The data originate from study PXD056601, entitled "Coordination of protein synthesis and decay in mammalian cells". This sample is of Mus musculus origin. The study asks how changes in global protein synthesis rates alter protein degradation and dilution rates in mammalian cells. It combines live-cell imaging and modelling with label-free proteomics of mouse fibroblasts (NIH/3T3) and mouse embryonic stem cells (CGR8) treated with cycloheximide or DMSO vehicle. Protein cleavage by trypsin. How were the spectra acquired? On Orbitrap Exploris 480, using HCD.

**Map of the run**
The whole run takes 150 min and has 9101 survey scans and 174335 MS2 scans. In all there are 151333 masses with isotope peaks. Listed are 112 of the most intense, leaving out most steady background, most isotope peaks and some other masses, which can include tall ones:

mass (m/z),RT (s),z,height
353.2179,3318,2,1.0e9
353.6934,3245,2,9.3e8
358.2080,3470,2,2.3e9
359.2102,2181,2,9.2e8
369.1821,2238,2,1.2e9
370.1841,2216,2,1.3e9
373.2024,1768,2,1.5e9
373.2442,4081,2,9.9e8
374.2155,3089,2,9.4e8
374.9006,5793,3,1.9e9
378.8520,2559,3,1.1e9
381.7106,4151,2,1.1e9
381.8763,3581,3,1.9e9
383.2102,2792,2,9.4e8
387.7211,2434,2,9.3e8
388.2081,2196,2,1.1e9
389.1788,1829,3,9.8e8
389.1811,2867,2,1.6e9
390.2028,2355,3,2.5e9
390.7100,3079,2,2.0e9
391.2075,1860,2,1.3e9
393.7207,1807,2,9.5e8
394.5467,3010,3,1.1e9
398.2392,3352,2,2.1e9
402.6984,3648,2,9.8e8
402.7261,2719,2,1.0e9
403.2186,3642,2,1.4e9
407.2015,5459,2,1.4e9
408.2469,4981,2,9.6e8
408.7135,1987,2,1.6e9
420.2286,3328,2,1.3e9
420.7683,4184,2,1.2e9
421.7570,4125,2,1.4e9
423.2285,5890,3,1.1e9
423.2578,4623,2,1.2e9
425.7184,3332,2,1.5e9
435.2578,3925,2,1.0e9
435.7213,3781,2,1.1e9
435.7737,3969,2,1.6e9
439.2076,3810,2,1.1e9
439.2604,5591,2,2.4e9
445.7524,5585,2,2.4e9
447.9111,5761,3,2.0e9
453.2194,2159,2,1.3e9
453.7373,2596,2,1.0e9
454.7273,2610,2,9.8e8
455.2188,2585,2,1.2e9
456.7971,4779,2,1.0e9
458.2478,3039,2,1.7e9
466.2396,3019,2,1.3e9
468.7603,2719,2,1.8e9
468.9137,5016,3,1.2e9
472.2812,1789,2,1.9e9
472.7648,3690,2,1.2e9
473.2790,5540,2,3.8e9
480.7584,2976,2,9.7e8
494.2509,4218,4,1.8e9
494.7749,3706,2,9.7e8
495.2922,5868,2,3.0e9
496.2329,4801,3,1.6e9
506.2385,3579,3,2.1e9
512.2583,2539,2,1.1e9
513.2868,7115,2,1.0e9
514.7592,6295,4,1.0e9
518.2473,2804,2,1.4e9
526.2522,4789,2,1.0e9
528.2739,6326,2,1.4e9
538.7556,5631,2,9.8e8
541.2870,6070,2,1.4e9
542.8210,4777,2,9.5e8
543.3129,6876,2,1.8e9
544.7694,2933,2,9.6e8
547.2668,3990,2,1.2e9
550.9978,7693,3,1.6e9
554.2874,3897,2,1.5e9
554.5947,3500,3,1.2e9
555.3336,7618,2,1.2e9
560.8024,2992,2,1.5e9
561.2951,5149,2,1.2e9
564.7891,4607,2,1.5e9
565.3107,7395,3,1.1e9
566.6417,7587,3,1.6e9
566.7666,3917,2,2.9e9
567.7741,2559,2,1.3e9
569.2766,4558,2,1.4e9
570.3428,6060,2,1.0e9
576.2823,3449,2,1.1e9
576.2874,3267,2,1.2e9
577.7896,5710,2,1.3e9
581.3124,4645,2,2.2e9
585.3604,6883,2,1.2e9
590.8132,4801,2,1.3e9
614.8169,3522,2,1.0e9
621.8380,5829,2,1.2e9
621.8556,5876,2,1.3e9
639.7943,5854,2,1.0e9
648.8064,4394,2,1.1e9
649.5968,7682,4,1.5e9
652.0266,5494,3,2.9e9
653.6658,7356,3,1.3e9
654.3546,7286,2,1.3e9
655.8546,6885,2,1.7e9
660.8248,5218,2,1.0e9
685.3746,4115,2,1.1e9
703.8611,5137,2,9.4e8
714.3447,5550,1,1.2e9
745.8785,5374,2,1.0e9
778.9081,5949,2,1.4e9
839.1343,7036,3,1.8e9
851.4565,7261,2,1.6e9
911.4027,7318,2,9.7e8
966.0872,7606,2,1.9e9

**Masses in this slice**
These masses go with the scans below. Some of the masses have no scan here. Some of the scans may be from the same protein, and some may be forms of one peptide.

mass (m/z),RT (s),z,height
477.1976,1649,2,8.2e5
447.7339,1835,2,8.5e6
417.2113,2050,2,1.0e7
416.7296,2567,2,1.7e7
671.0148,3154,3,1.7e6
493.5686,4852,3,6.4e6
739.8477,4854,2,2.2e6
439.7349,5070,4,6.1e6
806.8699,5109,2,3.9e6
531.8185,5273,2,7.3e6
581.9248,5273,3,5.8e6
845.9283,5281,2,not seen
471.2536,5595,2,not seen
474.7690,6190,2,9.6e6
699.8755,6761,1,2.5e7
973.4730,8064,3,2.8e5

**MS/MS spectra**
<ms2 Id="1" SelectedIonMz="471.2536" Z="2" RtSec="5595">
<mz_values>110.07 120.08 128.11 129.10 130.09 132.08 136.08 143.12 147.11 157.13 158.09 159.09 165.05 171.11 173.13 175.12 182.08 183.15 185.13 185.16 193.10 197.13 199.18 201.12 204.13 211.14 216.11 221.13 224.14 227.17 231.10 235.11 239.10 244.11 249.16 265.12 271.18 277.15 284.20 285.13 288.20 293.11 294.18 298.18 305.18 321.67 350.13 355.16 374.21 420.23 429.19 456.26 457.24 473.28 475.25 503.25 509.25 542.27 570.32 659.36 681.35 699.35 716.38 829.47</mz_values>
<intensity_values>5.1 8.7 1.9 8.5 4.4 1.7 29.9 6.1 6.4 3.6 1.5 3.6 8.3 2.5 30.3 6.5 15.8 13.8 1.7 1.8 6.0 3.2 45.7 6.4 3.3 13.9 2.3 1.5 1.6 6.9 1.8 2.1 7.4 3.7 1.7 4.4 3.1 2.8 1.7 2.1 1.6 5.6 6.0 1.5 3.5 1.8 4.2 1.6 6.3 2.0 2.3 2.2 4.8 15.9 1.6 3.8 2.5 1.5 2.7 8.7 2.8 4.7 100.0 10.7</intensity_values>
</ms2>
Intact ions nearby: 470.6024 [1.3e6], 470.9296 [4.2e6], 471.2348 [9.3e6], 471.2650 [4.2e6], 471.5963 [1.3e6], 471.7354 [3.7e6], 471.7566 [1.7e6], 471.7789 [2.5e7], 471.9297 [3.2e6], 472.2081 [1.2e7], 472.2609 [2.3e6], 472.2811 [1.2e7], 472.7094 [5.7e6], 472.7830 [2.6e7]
Labelled peaks:
147.11  y1
294.18  y2
457.24  y3
570.32  y4
129.10  y1-18
130.09  y1-17
277.15  y2-17
231.10  a2
120.08  imm(F)
136.08  imm(Y)
Best hit: EELLYFK
ID confidence: 90%

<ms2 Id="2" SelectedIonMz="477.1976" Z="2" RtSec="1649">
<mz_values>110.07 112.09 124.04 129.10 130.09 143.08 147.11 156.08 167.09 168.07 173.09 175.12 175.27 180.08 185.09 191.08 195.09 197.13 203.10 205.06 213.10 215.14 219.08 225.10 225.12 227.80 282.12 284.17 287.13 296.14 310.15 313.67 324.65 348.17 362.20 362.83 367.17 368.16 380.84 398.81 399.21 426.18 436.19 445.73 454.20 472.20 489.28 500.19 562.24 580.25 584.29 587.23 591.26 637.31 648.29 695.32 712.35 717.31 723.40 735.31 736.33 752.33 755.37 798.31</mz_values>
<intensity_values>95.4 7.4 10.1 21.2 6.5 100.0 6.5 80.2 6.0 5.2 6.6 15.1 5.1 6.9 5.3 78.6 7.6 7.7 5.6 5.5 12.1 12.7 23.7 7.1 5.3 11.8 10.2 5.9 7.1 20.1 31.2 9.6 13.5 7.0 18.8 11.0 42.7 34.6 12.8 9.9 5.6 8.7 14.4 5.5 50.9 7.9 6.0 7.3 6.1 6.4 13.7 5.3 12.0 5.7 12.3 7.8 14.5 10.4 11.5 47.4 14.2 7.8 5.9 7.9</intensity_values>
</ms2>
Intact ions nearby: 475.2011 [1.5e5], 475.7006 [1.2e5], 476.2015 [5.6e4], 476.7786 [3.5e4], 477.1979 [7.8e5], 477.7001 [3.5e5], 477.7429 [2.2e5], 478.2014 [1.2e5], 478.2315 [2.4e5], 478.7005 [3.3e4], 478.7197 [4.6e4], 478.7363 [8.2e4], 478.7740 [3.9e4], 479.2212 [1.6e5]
Labelled peaks:
156.08  y1
213.10  y2
310.15  y3
367.17  y4
454.20  y5
591.26  y6
296.14  y6^2
648.29  y7
324.65  y7^2
735.31  y8
368.16  y8^2
219.08  b2
500.19  b5
798.31  b9
195.09  y2-18
436.19  y5-18
287.13  y6-18^2
717.31  y8-18
191.08  a2
472.20  a5
225.10  HS internal
282.12  SGH internal
110.07  imm(H)
Best hit: SMSGHSGPGH
ID confidence: 99%

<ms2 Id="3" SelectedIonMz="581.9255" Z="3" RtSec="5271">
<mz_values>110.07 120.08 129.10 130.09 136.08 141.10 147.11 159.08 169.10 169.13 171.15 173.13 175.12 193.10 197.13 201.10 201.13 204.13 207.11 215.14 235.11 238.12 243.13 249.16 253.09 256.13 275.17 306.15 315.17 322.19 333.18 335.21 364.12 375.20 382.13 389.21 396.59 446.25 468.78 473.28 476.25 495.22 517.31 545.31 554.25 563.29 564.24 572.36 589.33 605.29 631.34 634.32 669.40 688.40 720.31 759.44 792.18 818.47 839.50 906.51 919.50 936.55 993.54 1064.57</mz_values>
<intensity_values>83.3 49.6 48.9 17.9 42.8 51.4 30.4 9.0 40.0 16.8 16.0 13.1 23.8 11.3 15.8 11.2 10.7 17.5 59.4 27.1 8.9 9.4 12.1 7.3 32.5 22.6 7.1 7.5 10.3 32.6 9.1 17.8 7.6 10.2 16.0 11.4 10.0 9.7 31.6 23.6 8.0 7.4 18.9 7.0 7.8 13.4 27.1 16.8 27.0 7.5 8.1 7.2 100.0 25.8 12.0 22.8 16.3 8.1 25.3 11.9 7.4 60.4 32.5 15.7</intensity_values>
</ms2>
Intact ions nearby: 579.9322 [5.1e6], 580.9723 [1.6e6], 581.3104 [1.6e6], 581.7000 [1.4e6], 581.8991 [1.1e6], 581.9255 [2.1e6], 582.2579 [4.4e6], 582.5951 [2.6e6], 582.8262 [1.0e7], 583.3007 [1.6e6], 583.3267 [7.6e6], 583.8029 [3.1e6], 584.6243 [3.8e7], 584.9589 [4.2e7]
Labelled peaks:
175.12  y1
473.28  y4
572.36  y5
669.40  y6
335.21  y6^2
839.50  y8
253.09  b2
792.18  b6
396.59  b6^2
110.07  imm(H)
Best hit: DHDNQEIAVPVANLR with an iron(III) ion in place of three protons (+52.911 Da); the site is not settled
ID confidence: 90%

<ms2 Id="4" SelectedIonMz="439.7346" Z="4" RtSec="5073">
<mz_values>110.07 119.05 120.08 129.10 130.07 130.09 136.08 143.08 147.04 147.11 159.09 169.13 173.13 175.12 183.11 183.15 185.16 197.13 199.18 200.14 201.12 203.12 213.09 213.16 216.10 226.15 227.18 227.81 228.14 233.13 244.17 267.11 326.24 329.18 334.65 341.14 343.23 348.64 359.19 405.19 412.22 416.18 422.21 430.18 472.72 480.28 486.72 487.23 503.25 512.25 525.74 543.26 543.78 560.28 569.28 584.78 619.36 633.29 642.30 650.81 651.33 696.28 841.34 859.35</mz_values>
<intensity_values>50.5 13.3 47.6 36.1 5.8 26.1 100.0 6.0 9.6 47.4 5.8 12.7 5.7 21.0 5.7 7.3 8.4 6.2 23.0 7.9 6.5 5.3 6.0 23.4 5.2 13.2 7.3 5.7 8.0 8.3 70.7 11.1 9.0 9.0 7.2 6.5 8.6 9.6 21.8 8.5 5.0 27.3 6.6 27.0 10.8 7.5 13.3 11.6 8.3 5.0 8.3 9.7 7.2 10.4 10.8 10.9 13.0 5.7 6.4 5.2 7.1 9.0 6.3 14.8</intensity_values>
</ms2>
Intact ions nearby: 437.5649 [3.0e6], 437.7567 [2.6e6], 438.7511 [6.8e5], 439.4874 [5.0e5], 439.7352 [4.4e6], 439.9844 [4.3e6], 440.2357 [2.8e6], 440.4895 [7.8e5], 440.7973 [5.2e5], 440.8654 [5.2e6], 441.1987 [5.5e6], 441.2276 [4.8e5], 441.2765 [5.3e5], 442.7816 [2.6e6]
Labelled peaks:
147.11  y1
244.17  y2
343.23  y3
859.35  b8
430.18  b8^2
486.72  b9^2
543.26  b10^2
650.81  b12^2
129.10  y1-18
130.09  y1-17
226.15  y2-18
841.34  b8-18
584.78  b11-18^2
169.13  VP-28 internal
185.16  IV-28 internal
197.13  VP internal
199.18  IL-28 internal
200.14  NI-28 internal
213.16  IV internal
216.10  TN internal
227.18  IL internal
228.14  NI internal
329.18  LTN internal
110.07  imm(H)
136.08  imm(Y)
Best hit: YGGHGYSHILTNIVPK
ID confidence: 90%

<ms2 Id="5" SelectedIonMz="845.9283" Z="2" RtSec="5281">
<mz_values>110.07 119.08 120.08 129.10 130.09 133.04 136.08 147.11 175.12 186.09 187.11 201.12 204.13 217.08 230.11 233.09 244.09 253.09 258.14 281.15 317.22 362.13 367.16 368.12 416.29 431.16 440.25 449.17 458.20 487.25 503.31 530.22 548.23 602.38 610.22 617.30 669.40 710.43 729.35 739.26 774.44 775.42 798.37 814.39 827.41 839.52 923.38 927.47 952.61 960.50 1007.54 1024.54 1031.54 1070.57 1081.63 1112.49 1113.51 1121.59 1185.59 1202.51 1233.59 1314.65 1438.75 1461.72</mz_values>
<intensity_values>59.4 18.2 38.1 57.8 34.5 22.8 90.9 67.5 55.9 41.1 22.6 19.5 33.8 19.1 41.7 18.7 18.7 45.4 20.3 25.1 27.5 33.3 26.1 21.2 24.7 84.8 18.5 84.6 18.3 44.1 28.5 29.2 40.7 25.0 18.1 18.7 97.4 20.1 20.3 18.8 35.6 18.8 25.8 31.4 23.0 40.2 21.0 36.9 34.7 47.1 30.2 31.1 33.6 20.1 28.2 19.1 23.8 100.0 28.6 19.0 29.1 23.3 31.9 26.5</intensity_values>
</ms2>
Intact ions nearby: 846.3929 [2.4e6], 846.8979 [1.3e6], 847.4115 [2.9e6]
Relative to scan 3, this peptide measures about 52.91 Da lighter. Shared peaks include scan 3's b2, y1, y6 and y8. Moved by the same mass: that scan's b6 to 739.26.
Labelled peaks:
175.12  y1
669.40  y6
839.52  y8
952.61  y9
1081.63  y10
1438.75  y13
253.09  b2
368.12  b3
610.22  b5
739.26  b6
923.38  b8
110.07  imm(H)
Best hit: DHDNQEIAVPVANLR
ID confidence: 99%
Looks chimeric with: ANEPTHFTVDC(cam)TEAGEGDVSVGIK (3+), giving y1 147.11, b2 186.09, y3 317.22, y4 416.29, y5 503.31, y10 960.50, y11 1031.54

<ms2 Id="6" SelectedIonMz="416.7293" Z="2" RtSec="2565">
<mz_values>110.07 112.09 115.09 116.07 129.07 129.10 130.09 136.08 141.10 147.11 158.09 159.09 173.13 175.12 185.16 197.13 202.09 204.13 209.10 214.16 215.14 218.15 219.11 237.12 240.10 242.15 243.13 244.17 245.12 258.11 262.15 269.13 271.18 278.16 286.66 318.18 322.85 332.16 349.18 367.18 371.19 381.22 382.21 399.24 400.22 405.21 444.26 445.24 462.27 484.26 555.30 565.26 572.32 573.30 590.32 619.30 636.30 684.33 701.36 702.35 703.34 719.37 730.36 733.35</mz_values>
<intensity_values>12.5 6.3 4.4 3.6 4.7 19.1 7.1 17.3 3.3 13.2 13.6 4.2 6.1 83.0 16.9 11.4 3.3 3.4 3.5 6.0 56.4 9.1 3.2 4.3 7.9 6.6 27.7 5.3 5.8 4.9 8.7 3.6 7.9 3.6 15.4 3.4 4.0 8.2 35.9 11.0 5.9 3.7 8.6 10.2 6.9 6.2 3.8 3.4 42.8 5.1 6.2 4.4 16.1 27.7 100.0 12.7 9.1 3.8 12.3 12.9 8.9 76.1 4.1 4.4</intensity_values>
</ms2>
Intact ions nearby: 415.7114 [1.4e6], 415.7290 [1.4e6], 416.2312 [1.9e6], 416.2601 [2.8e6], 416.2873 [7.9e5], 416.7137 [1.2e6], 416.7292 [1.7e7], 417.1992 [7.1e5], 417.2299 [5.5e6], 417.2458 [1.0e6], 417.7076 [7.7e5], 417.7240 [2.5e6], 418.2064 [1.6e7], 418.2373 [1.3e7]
Labelled peaks:
175.12  y1
262.15  y2
349.18  y3
462.27  y4
590.32  y5
719.37  y6
243.13  b2
371.19  b3
158.09  y1-17
245.12  y2-17
332.16  y3-17
444.26  y4-18
445.24  y4-17
572.32  y5-18
573.30  y5-17
286.66  y5-18^2
701.36  y6-18
702.35  y6-17
215.14  a2
214.16  QL-28 internal
240.10  EQ-18 internal
242.15  QL internal
258.11  EQ internal
112.09  imm(R-17)
Best hit: IEQLSSR
ID confidence: 99%

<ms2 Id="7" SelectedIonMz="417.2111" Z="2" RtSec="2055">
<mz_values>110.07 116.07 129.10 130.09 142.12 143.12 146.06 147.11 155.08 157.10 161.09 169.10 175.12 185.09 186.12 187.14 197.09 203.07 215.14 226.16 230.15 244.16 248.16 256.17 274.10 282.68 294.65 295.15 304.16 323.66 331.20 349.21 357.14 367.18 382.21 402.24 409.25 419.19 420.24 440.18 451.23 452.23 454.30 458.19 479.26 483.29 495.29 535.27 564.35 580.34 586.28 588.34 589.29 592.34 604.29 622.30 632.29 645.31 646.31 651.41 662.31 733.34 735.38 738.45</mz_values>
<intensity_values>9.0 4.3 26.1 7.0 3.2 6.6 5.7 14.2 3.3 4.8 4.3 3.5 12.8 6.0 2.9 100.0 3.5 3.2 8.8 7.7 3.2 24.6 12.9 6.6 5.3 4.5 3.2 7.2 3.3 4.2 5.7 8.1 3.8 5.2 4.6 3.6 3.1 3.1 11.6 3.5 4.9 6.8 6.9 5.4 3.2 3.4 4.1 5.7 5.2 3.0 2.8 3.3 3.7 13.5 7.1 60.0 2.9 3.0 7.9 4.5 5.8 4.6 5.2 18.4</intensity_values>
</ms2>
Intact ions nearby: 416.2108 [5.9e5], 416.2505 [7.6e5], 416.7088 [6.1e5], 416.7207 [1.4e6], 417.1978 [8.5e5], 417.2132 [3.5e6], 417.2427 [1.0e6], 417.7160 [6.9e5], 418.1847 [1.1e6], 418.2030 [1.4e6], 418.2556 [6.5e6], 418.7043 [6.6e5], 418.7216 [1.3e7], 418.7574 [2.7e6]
Labelled peaks: nothing assigned
Best hit: unassigned

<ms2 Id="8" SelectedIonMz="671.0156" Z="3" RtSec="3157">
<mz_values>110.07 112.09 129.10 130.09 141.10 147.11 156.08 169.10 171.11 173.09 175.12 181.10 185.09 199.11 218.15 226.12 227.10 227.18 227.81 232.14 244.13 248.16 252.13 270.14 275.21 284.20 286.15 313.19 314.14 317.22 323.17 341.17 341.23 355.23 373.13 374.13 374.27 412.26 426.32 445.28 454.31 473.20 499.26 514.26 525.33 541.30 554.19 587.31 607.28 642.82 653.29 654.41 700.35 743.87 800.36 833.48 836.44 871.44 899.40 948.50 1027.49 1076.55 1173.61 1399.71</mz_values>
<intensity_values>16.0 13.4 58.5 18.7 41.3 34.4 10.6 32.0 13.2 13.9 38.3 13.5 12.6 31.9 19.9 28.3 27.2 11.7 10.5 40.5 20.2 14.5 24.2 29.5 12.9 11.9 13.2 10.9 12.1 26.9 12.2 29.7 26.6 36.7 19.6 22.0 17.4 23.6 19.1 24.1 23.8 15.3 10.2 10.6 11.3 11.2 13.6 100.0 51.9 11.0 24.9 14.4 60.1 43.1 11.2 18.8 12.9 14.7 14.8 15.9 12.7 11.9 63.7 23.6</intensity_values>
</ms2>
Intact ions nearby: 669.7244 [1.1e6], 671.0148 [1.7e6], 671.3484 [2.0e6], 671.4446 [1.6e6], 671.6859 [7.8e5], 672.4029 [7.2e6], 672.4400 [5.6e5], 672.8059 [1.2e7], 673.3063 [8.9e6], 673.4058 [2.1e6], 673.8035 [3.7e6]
Labelled peaks:
147.11  y1
275.21  y2
374.27  y3
833.48  y7
948.50  y8
1076.55  y9
1173.61  y10
587.31  y10^2
1399.71  y12
700.35  y12^2
743.87  y13^2
871.44  y16^2
169.10  b2
270.14  b3
129.10  y1-18
130.09  y1-17
642.82  y11-18^2
252.13  b3-18
323.17  b4-18
141.10  a2
226.12  TAA-18 internal
244.13  TAA internal
314.14  SPE internal
541.30  PTAALS internal
Best hit: APTAALSPEPQDSKEDVKK
ID confidence: 99%

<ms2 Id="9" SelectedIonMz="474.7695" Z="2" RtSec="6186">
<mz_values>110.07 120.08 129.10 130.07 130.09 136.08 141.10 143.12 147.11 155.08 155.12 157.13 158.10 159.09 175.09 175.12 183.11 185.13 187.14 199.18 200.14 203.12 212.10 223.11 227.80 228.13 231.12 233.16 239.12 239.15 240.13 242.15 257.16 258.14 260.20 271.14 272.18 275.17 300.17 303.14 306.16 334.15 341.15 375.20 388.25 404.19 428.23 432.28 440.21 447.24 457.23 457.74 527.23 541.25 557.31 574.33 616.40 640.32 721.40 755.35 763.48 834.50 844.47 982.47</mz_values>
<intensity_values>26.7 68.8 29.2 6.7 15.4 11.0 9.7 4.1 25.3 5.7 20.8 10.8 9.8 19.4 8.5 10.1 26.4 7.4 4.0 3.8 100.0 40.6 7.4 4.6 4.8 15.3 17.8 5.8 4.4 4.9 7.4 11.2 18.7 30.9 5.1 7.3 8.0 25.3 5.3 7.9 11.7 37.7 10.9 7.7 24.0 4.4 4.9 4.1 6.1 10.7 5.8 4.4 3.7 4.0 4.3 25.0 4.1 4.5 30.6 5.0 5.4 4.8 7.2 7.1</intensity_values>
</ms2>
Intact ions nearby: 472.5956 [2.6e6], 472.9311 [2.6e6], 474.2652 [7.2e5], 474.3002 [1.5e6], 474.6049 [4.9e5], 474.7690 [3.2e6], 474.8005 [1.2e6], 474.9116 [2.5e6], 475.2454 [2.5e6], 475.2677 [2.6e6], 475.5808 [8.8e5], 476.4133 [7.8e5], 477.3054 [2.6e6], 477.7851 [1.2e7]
Labelled peaks:
147.11  y1
275.17  y2
388.25  y3
574.33  y4
721.40  y5
228.13  b2
375.20  b3
129.10  y1-18
130.09  y1-17
257.16  y2-18
258.14  y2-17
557.31  y4-17
200.14  a2
242.15  IQ internal
272.18  WI-28 internal
300.17  WI internal
306.16  FW-28 internal
334.15  FW internal
428.23  WIQ internal
447.24  LFW internal
120.08  imm(F)
159.09  imm(W)
Best hit: NLFWIQK
ID confidence: 99%
Looks chimeric with: IAFAITAIK (2+), giving b2 185.13, y2 260.20, y4 432.28, y6 616.40, y7 763.48, y8 834.50

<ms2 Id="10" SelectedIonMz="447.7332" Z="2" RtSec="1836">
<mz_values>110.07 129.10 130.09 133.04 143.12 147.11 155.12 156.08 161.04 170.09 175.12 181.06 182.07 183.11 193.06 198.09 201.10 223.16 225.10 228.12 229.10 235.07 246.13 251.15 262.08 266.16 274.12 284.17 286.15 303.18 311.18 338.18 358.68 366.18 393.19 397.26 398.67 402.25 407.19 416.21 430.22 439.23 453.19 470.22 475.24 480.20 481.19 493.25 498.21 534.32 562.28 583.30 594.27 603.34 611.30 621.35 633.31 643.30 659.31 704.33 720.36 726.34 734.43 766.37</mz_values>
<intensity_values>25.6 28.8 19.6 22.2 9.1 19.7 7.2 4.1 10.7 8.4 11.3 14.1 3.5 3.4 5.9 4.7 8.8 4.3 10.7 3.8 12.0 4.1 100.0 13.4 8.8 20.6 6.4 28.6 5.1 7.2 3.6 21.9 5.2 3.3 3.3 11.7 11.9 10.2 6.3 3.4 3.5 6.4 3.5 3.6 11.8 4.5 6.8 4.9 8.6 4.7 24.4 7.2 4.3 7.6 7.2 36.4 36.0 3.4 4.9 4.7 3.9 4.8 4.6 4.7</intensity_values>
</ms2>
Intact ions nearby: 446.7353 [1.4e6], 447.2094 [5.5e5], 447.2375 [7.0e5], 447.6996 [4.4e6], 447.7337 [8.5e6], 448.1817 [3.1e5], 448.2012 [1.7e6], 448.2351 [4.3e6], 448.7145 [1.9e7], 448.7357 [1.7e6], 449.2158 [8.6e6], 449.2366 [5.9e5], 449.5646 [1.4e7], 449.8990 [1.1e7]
Labelled peaks:
147.11  y1
284.17  y2
397.26  y3
534.32  y4
621.35  y5
311.18  y5^2
734.43  y6
274.12  b2
498.21  b4
611.30  b5
129.10  y1-18
130.09  y1-17
266.16  y2-18
603.34  y5-18
480.20  b4-18
133.04  a1
246.13  a2
470.22  a4
583.30  a5
223.16  HL-28 internal
225.10  SH internal
251.15  HL internal
338.18  ISH internal
475.24  SHLH internal
110.07  imm(H)
Best hit: C(cam)ISHLHK
ID confidence: 99%

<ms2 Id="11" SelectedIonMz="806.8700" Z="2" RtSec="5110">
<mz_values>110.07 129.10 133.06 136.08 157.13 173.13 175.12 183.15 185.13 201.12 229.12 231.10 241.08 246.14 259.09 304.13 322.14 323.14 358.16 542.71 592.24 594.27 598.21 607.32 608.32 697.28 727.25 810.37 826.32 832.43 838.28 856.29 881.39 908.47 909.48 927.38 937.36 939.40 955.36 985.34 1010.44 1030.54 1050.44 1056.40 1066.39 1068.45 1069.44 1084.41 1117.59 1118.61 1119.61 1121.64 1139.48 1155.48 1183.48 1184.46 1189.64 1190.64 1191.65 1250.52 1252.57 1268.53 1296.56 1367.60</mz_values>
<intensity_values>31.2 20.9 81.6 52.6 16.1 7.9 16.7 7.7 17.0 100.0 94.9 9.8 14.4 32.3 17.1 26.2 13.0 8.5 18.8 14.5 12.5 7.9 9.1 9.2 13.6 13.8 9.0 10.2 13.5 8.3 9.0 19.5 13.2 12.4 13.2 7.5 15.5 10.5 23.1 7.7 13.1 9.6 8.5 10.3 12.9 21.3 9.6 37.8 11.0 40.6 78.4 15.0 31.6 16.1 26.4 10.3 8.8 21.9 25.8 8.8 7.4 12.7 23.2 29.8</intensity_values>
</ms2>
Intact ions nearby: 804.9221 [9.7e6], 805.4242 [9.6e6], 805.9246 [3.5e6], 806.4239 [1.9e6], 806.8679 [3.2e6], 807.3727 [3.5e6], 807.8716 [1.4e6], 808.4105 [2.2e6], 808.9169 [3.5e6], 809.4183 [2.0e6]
Labelled peaks:
133.06  y1
246.14  y2
229.12  b2
358.16  b3
1084.41  b9
542.71  b9^2
1183.48  b10
592.24  b10^2
1296.56  b11
1367.60  b12
1066.39  b9-18
201.12  a2
1056.40  a9
1155.48  a10
110.07  imm(H)
Best hit: VEEEDDTEHVLALN
ID confidence: 95%

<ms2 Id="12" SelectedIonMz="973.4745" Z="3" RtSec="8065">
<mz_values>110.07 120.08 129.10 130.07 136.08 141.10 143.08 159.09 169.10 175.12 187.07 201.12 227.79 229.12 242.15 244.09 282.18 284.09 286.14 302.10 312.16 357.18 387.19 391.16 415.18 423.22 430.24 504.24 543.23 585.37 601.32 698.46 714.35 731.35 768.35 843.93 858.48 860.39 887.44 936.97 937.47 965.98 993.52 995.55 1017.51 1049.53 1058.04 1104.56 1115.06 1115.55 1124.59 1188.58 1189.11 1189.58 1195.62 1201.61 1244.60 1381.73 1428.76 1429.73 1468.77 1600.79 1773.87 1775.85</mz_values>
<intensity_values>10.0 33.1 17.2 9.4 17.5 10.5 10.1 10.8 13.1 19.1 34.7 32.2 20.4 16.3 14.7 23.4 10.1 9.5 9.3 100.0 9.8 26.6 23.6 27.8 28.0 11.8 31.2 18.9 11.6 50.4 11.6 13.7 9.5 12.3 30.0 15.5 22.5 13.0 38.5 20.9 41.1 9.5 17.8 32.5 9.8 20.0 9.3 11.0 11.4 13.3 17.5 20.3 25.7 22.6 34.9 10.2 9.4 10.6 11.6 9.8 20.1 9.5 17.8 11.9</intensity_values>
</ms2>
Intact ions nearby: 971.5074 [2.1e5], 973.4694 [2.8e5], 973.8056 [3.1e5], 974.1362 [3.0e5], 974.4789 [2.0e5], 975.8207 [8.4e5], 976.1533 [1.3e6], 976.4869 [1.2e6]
Labelled peaks:
175.12  y1
585.37  y5
698.46  y6
858.48  y7
995.55  y8
1124.59  y9
1195.62  y10
1381.73  y12
1468.77  y13
843.93  y15^2
1773.87  y16
887.44  y16^2
936.97  y17^2
993.52  y18^2
1115.06  y20^2
1188.58  y21^2
187.07  b2
302.10  b3
415.18  b4
543.23  b5
284.09  b3-18
387.19  a4
201.12  SL internal
229.12  DL internal
242.15  LQ internal
244.09  DQ internal
357.18  DLQ internal
391.16  QFD internal
504.24  DLQF internal
110.07  imm(H)
120.08  imm(F)
937.47  y17^2 isotope
Best hit: GEDLQFDQLVSSMSSVAEHC(cam)LPSLLR
ID confidence: 99%

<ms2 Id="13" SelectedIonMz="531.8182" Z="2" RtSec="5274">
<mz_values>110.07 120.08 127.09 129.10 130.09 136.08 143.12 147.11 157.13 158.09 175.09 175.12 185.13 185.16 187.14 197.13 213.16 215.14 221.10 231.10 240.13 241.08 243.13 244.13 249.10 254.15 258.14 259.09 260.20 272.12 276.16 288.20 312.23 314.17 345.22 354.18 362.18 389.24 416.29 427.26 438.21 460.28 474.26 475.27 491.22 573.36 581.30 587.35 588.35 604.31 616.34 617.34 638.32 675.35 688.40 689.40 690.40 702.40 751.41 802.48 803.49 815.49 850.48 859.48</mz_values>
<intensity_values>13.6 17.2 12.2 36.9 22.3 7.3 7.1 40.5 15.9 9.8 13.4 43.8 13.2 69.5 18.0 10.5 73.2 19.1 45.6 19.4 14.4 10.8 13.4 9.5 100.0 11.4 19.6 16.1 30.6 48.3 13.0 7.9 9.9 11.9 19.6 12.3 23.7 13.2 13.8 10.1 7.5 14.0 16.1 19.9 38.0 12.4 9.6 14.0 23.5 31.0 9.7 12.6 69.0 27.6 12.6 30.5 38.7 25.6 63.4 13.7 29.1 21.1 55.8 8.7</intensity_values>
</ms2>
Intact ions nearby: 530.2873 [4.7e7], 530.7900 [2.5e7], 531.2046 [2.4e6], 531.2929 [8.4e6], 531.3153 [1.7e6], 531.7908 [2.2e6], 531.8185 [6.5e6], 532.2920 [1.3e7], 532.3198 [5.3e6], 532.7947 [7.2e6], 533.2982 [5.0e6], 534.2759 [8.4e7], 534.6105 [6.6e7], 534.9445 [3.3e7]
Labelled peaks:
147.11  y1
751.41  y6
850.48  y7
213.16  b2
312.23  b3
129.10  y1-18
130.09  y1-17
244.13  y2-18
185.16  a2
136.08  imm(Y)
Best hit: VIVYLGRDK
ID confidence: 99%
Looks chimeric with: EELTLEGIR (2+), giving y1 175.12, b2 259.09, y2 288.20, y3 345.22, y4 474.26, y5 587.35, y6 688.40

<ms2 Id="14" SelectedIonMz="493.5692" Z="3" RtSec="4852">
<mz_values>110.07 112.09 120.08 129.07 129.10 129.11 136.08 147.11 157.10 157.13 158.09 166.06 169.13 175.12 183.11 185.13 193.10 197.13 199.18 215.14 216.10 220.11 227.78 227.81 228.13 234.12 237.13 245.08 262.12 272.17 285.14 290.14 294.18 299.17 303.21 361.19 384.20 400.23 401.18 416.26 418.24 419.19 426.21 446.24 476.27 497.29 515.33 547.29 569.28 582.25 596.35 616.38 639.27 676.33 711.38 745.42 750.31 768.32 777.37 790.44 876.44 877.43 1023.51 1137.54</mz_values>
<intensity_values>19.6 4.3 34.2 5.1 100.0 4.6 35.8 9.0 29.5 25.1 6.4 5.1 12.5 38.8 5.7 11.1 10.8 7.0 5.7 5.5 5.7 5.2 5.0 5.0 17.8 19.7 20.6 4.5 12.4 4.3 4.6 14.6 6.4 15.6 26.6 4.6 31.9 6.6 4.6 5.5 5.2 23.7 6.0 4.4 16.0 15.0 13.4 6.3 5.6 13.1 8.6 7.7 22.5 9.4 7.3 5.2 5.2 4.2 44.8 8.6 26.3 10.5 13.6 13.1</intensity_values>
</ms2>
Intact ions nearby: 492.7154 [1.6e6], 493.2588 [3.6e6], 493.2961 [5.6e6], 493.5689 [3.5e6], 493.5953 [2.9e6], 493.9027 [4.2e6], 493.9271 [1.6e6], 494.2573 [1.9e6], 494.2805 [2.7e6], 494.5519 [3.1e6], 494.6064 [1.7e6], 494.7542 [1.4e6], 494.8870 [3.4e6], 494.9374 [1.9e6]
Labelled peaks:
175.12  y1
290.14  y2
419.19  y3
582.25  y4
639.27  y5
768.32  y6
237.13  b2
384.20  b3
497.29  b4
596.35  b5
711.38  b6
158.09  y1-17
401.18  y3-18
750.31  y6-18
110.07  imm(H)
112.09  imm(R-17)
120.08  imm(F)
129.11  imm(R)
136.08  imm(Y)
Best hit: VHFLVDEGYEDR
ID confidence: 99%
Looks chimeric with: GVAINFVTEEDKR (3+), giving b2 157.10, b3 228.13, y2 303.21, y6 777.37, y7 876.44, y8 1023.51

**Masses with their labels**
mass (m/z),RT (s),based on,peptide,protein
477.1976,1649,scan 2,SMSGHSGPGH,Safb
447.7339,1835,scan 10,C(cam)ISHLHK,Safb
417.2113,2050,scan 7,unassigned,-
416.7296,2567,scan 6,IEQLSSR,Lactb2
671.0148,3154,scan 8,APTAALSPEPQDSKEDVKK,Safb (or a close relative)
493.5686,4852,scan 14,VHFLVDEGYEDR,Pter
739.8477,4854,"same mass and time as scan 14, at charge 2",VHFLVDEGYEDR,Pter
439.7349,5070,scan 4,YGGHGYSHILTNIVPK,Pter
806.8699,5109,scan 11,VEEEDDTEHVLALN,Npm3
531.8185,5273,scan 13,VIVYLGRDK,Fryl
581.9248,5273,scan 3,DHDNQEIAVPVANLR + an iron(III) ion in place of three protons (+52.911 Da) (site open),Npm3
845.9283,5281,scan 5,DHDNQEIAVPVANLR,Npm3
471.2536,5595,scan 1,EELLYFK,Pter
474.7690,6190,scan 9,NLFWIQK,Pter
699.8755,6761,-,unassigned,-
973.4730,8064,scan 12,GEDLQFDQLVSSMSSVAEHC(cam)LPSLLR,Fryl

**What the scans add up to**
- Scans 1, 4, 9 and 14: 4 peptides of N-acetyltaurine hydrolase (Pter, Q60866). These scans cover residues 56-62, 82-88, 281-292 and 308-323 of its 349 residues.
- Scans 2, 8 and 10: 3 peptides of Scaffold attachment factor B1 (Safb, D3YXK2). These scans cover residues 360-378, 485-491 and 877-886 of its 937 residues. 1 of the peptides could also come from a close relative.
- Scans 3, 5 and 11: 2 peptides of Nucleoplasmin-3 (Npm3, Q9CPP0). These scans cover residues 54-67 and 88-102 of its 175 residues.
- Scans 12 and 13: 2 peptides of FRY like transcription coactivator (Fryl, F8VQ05). These scans cover residues 51-76 and 1427-1435 of its 3007 residues.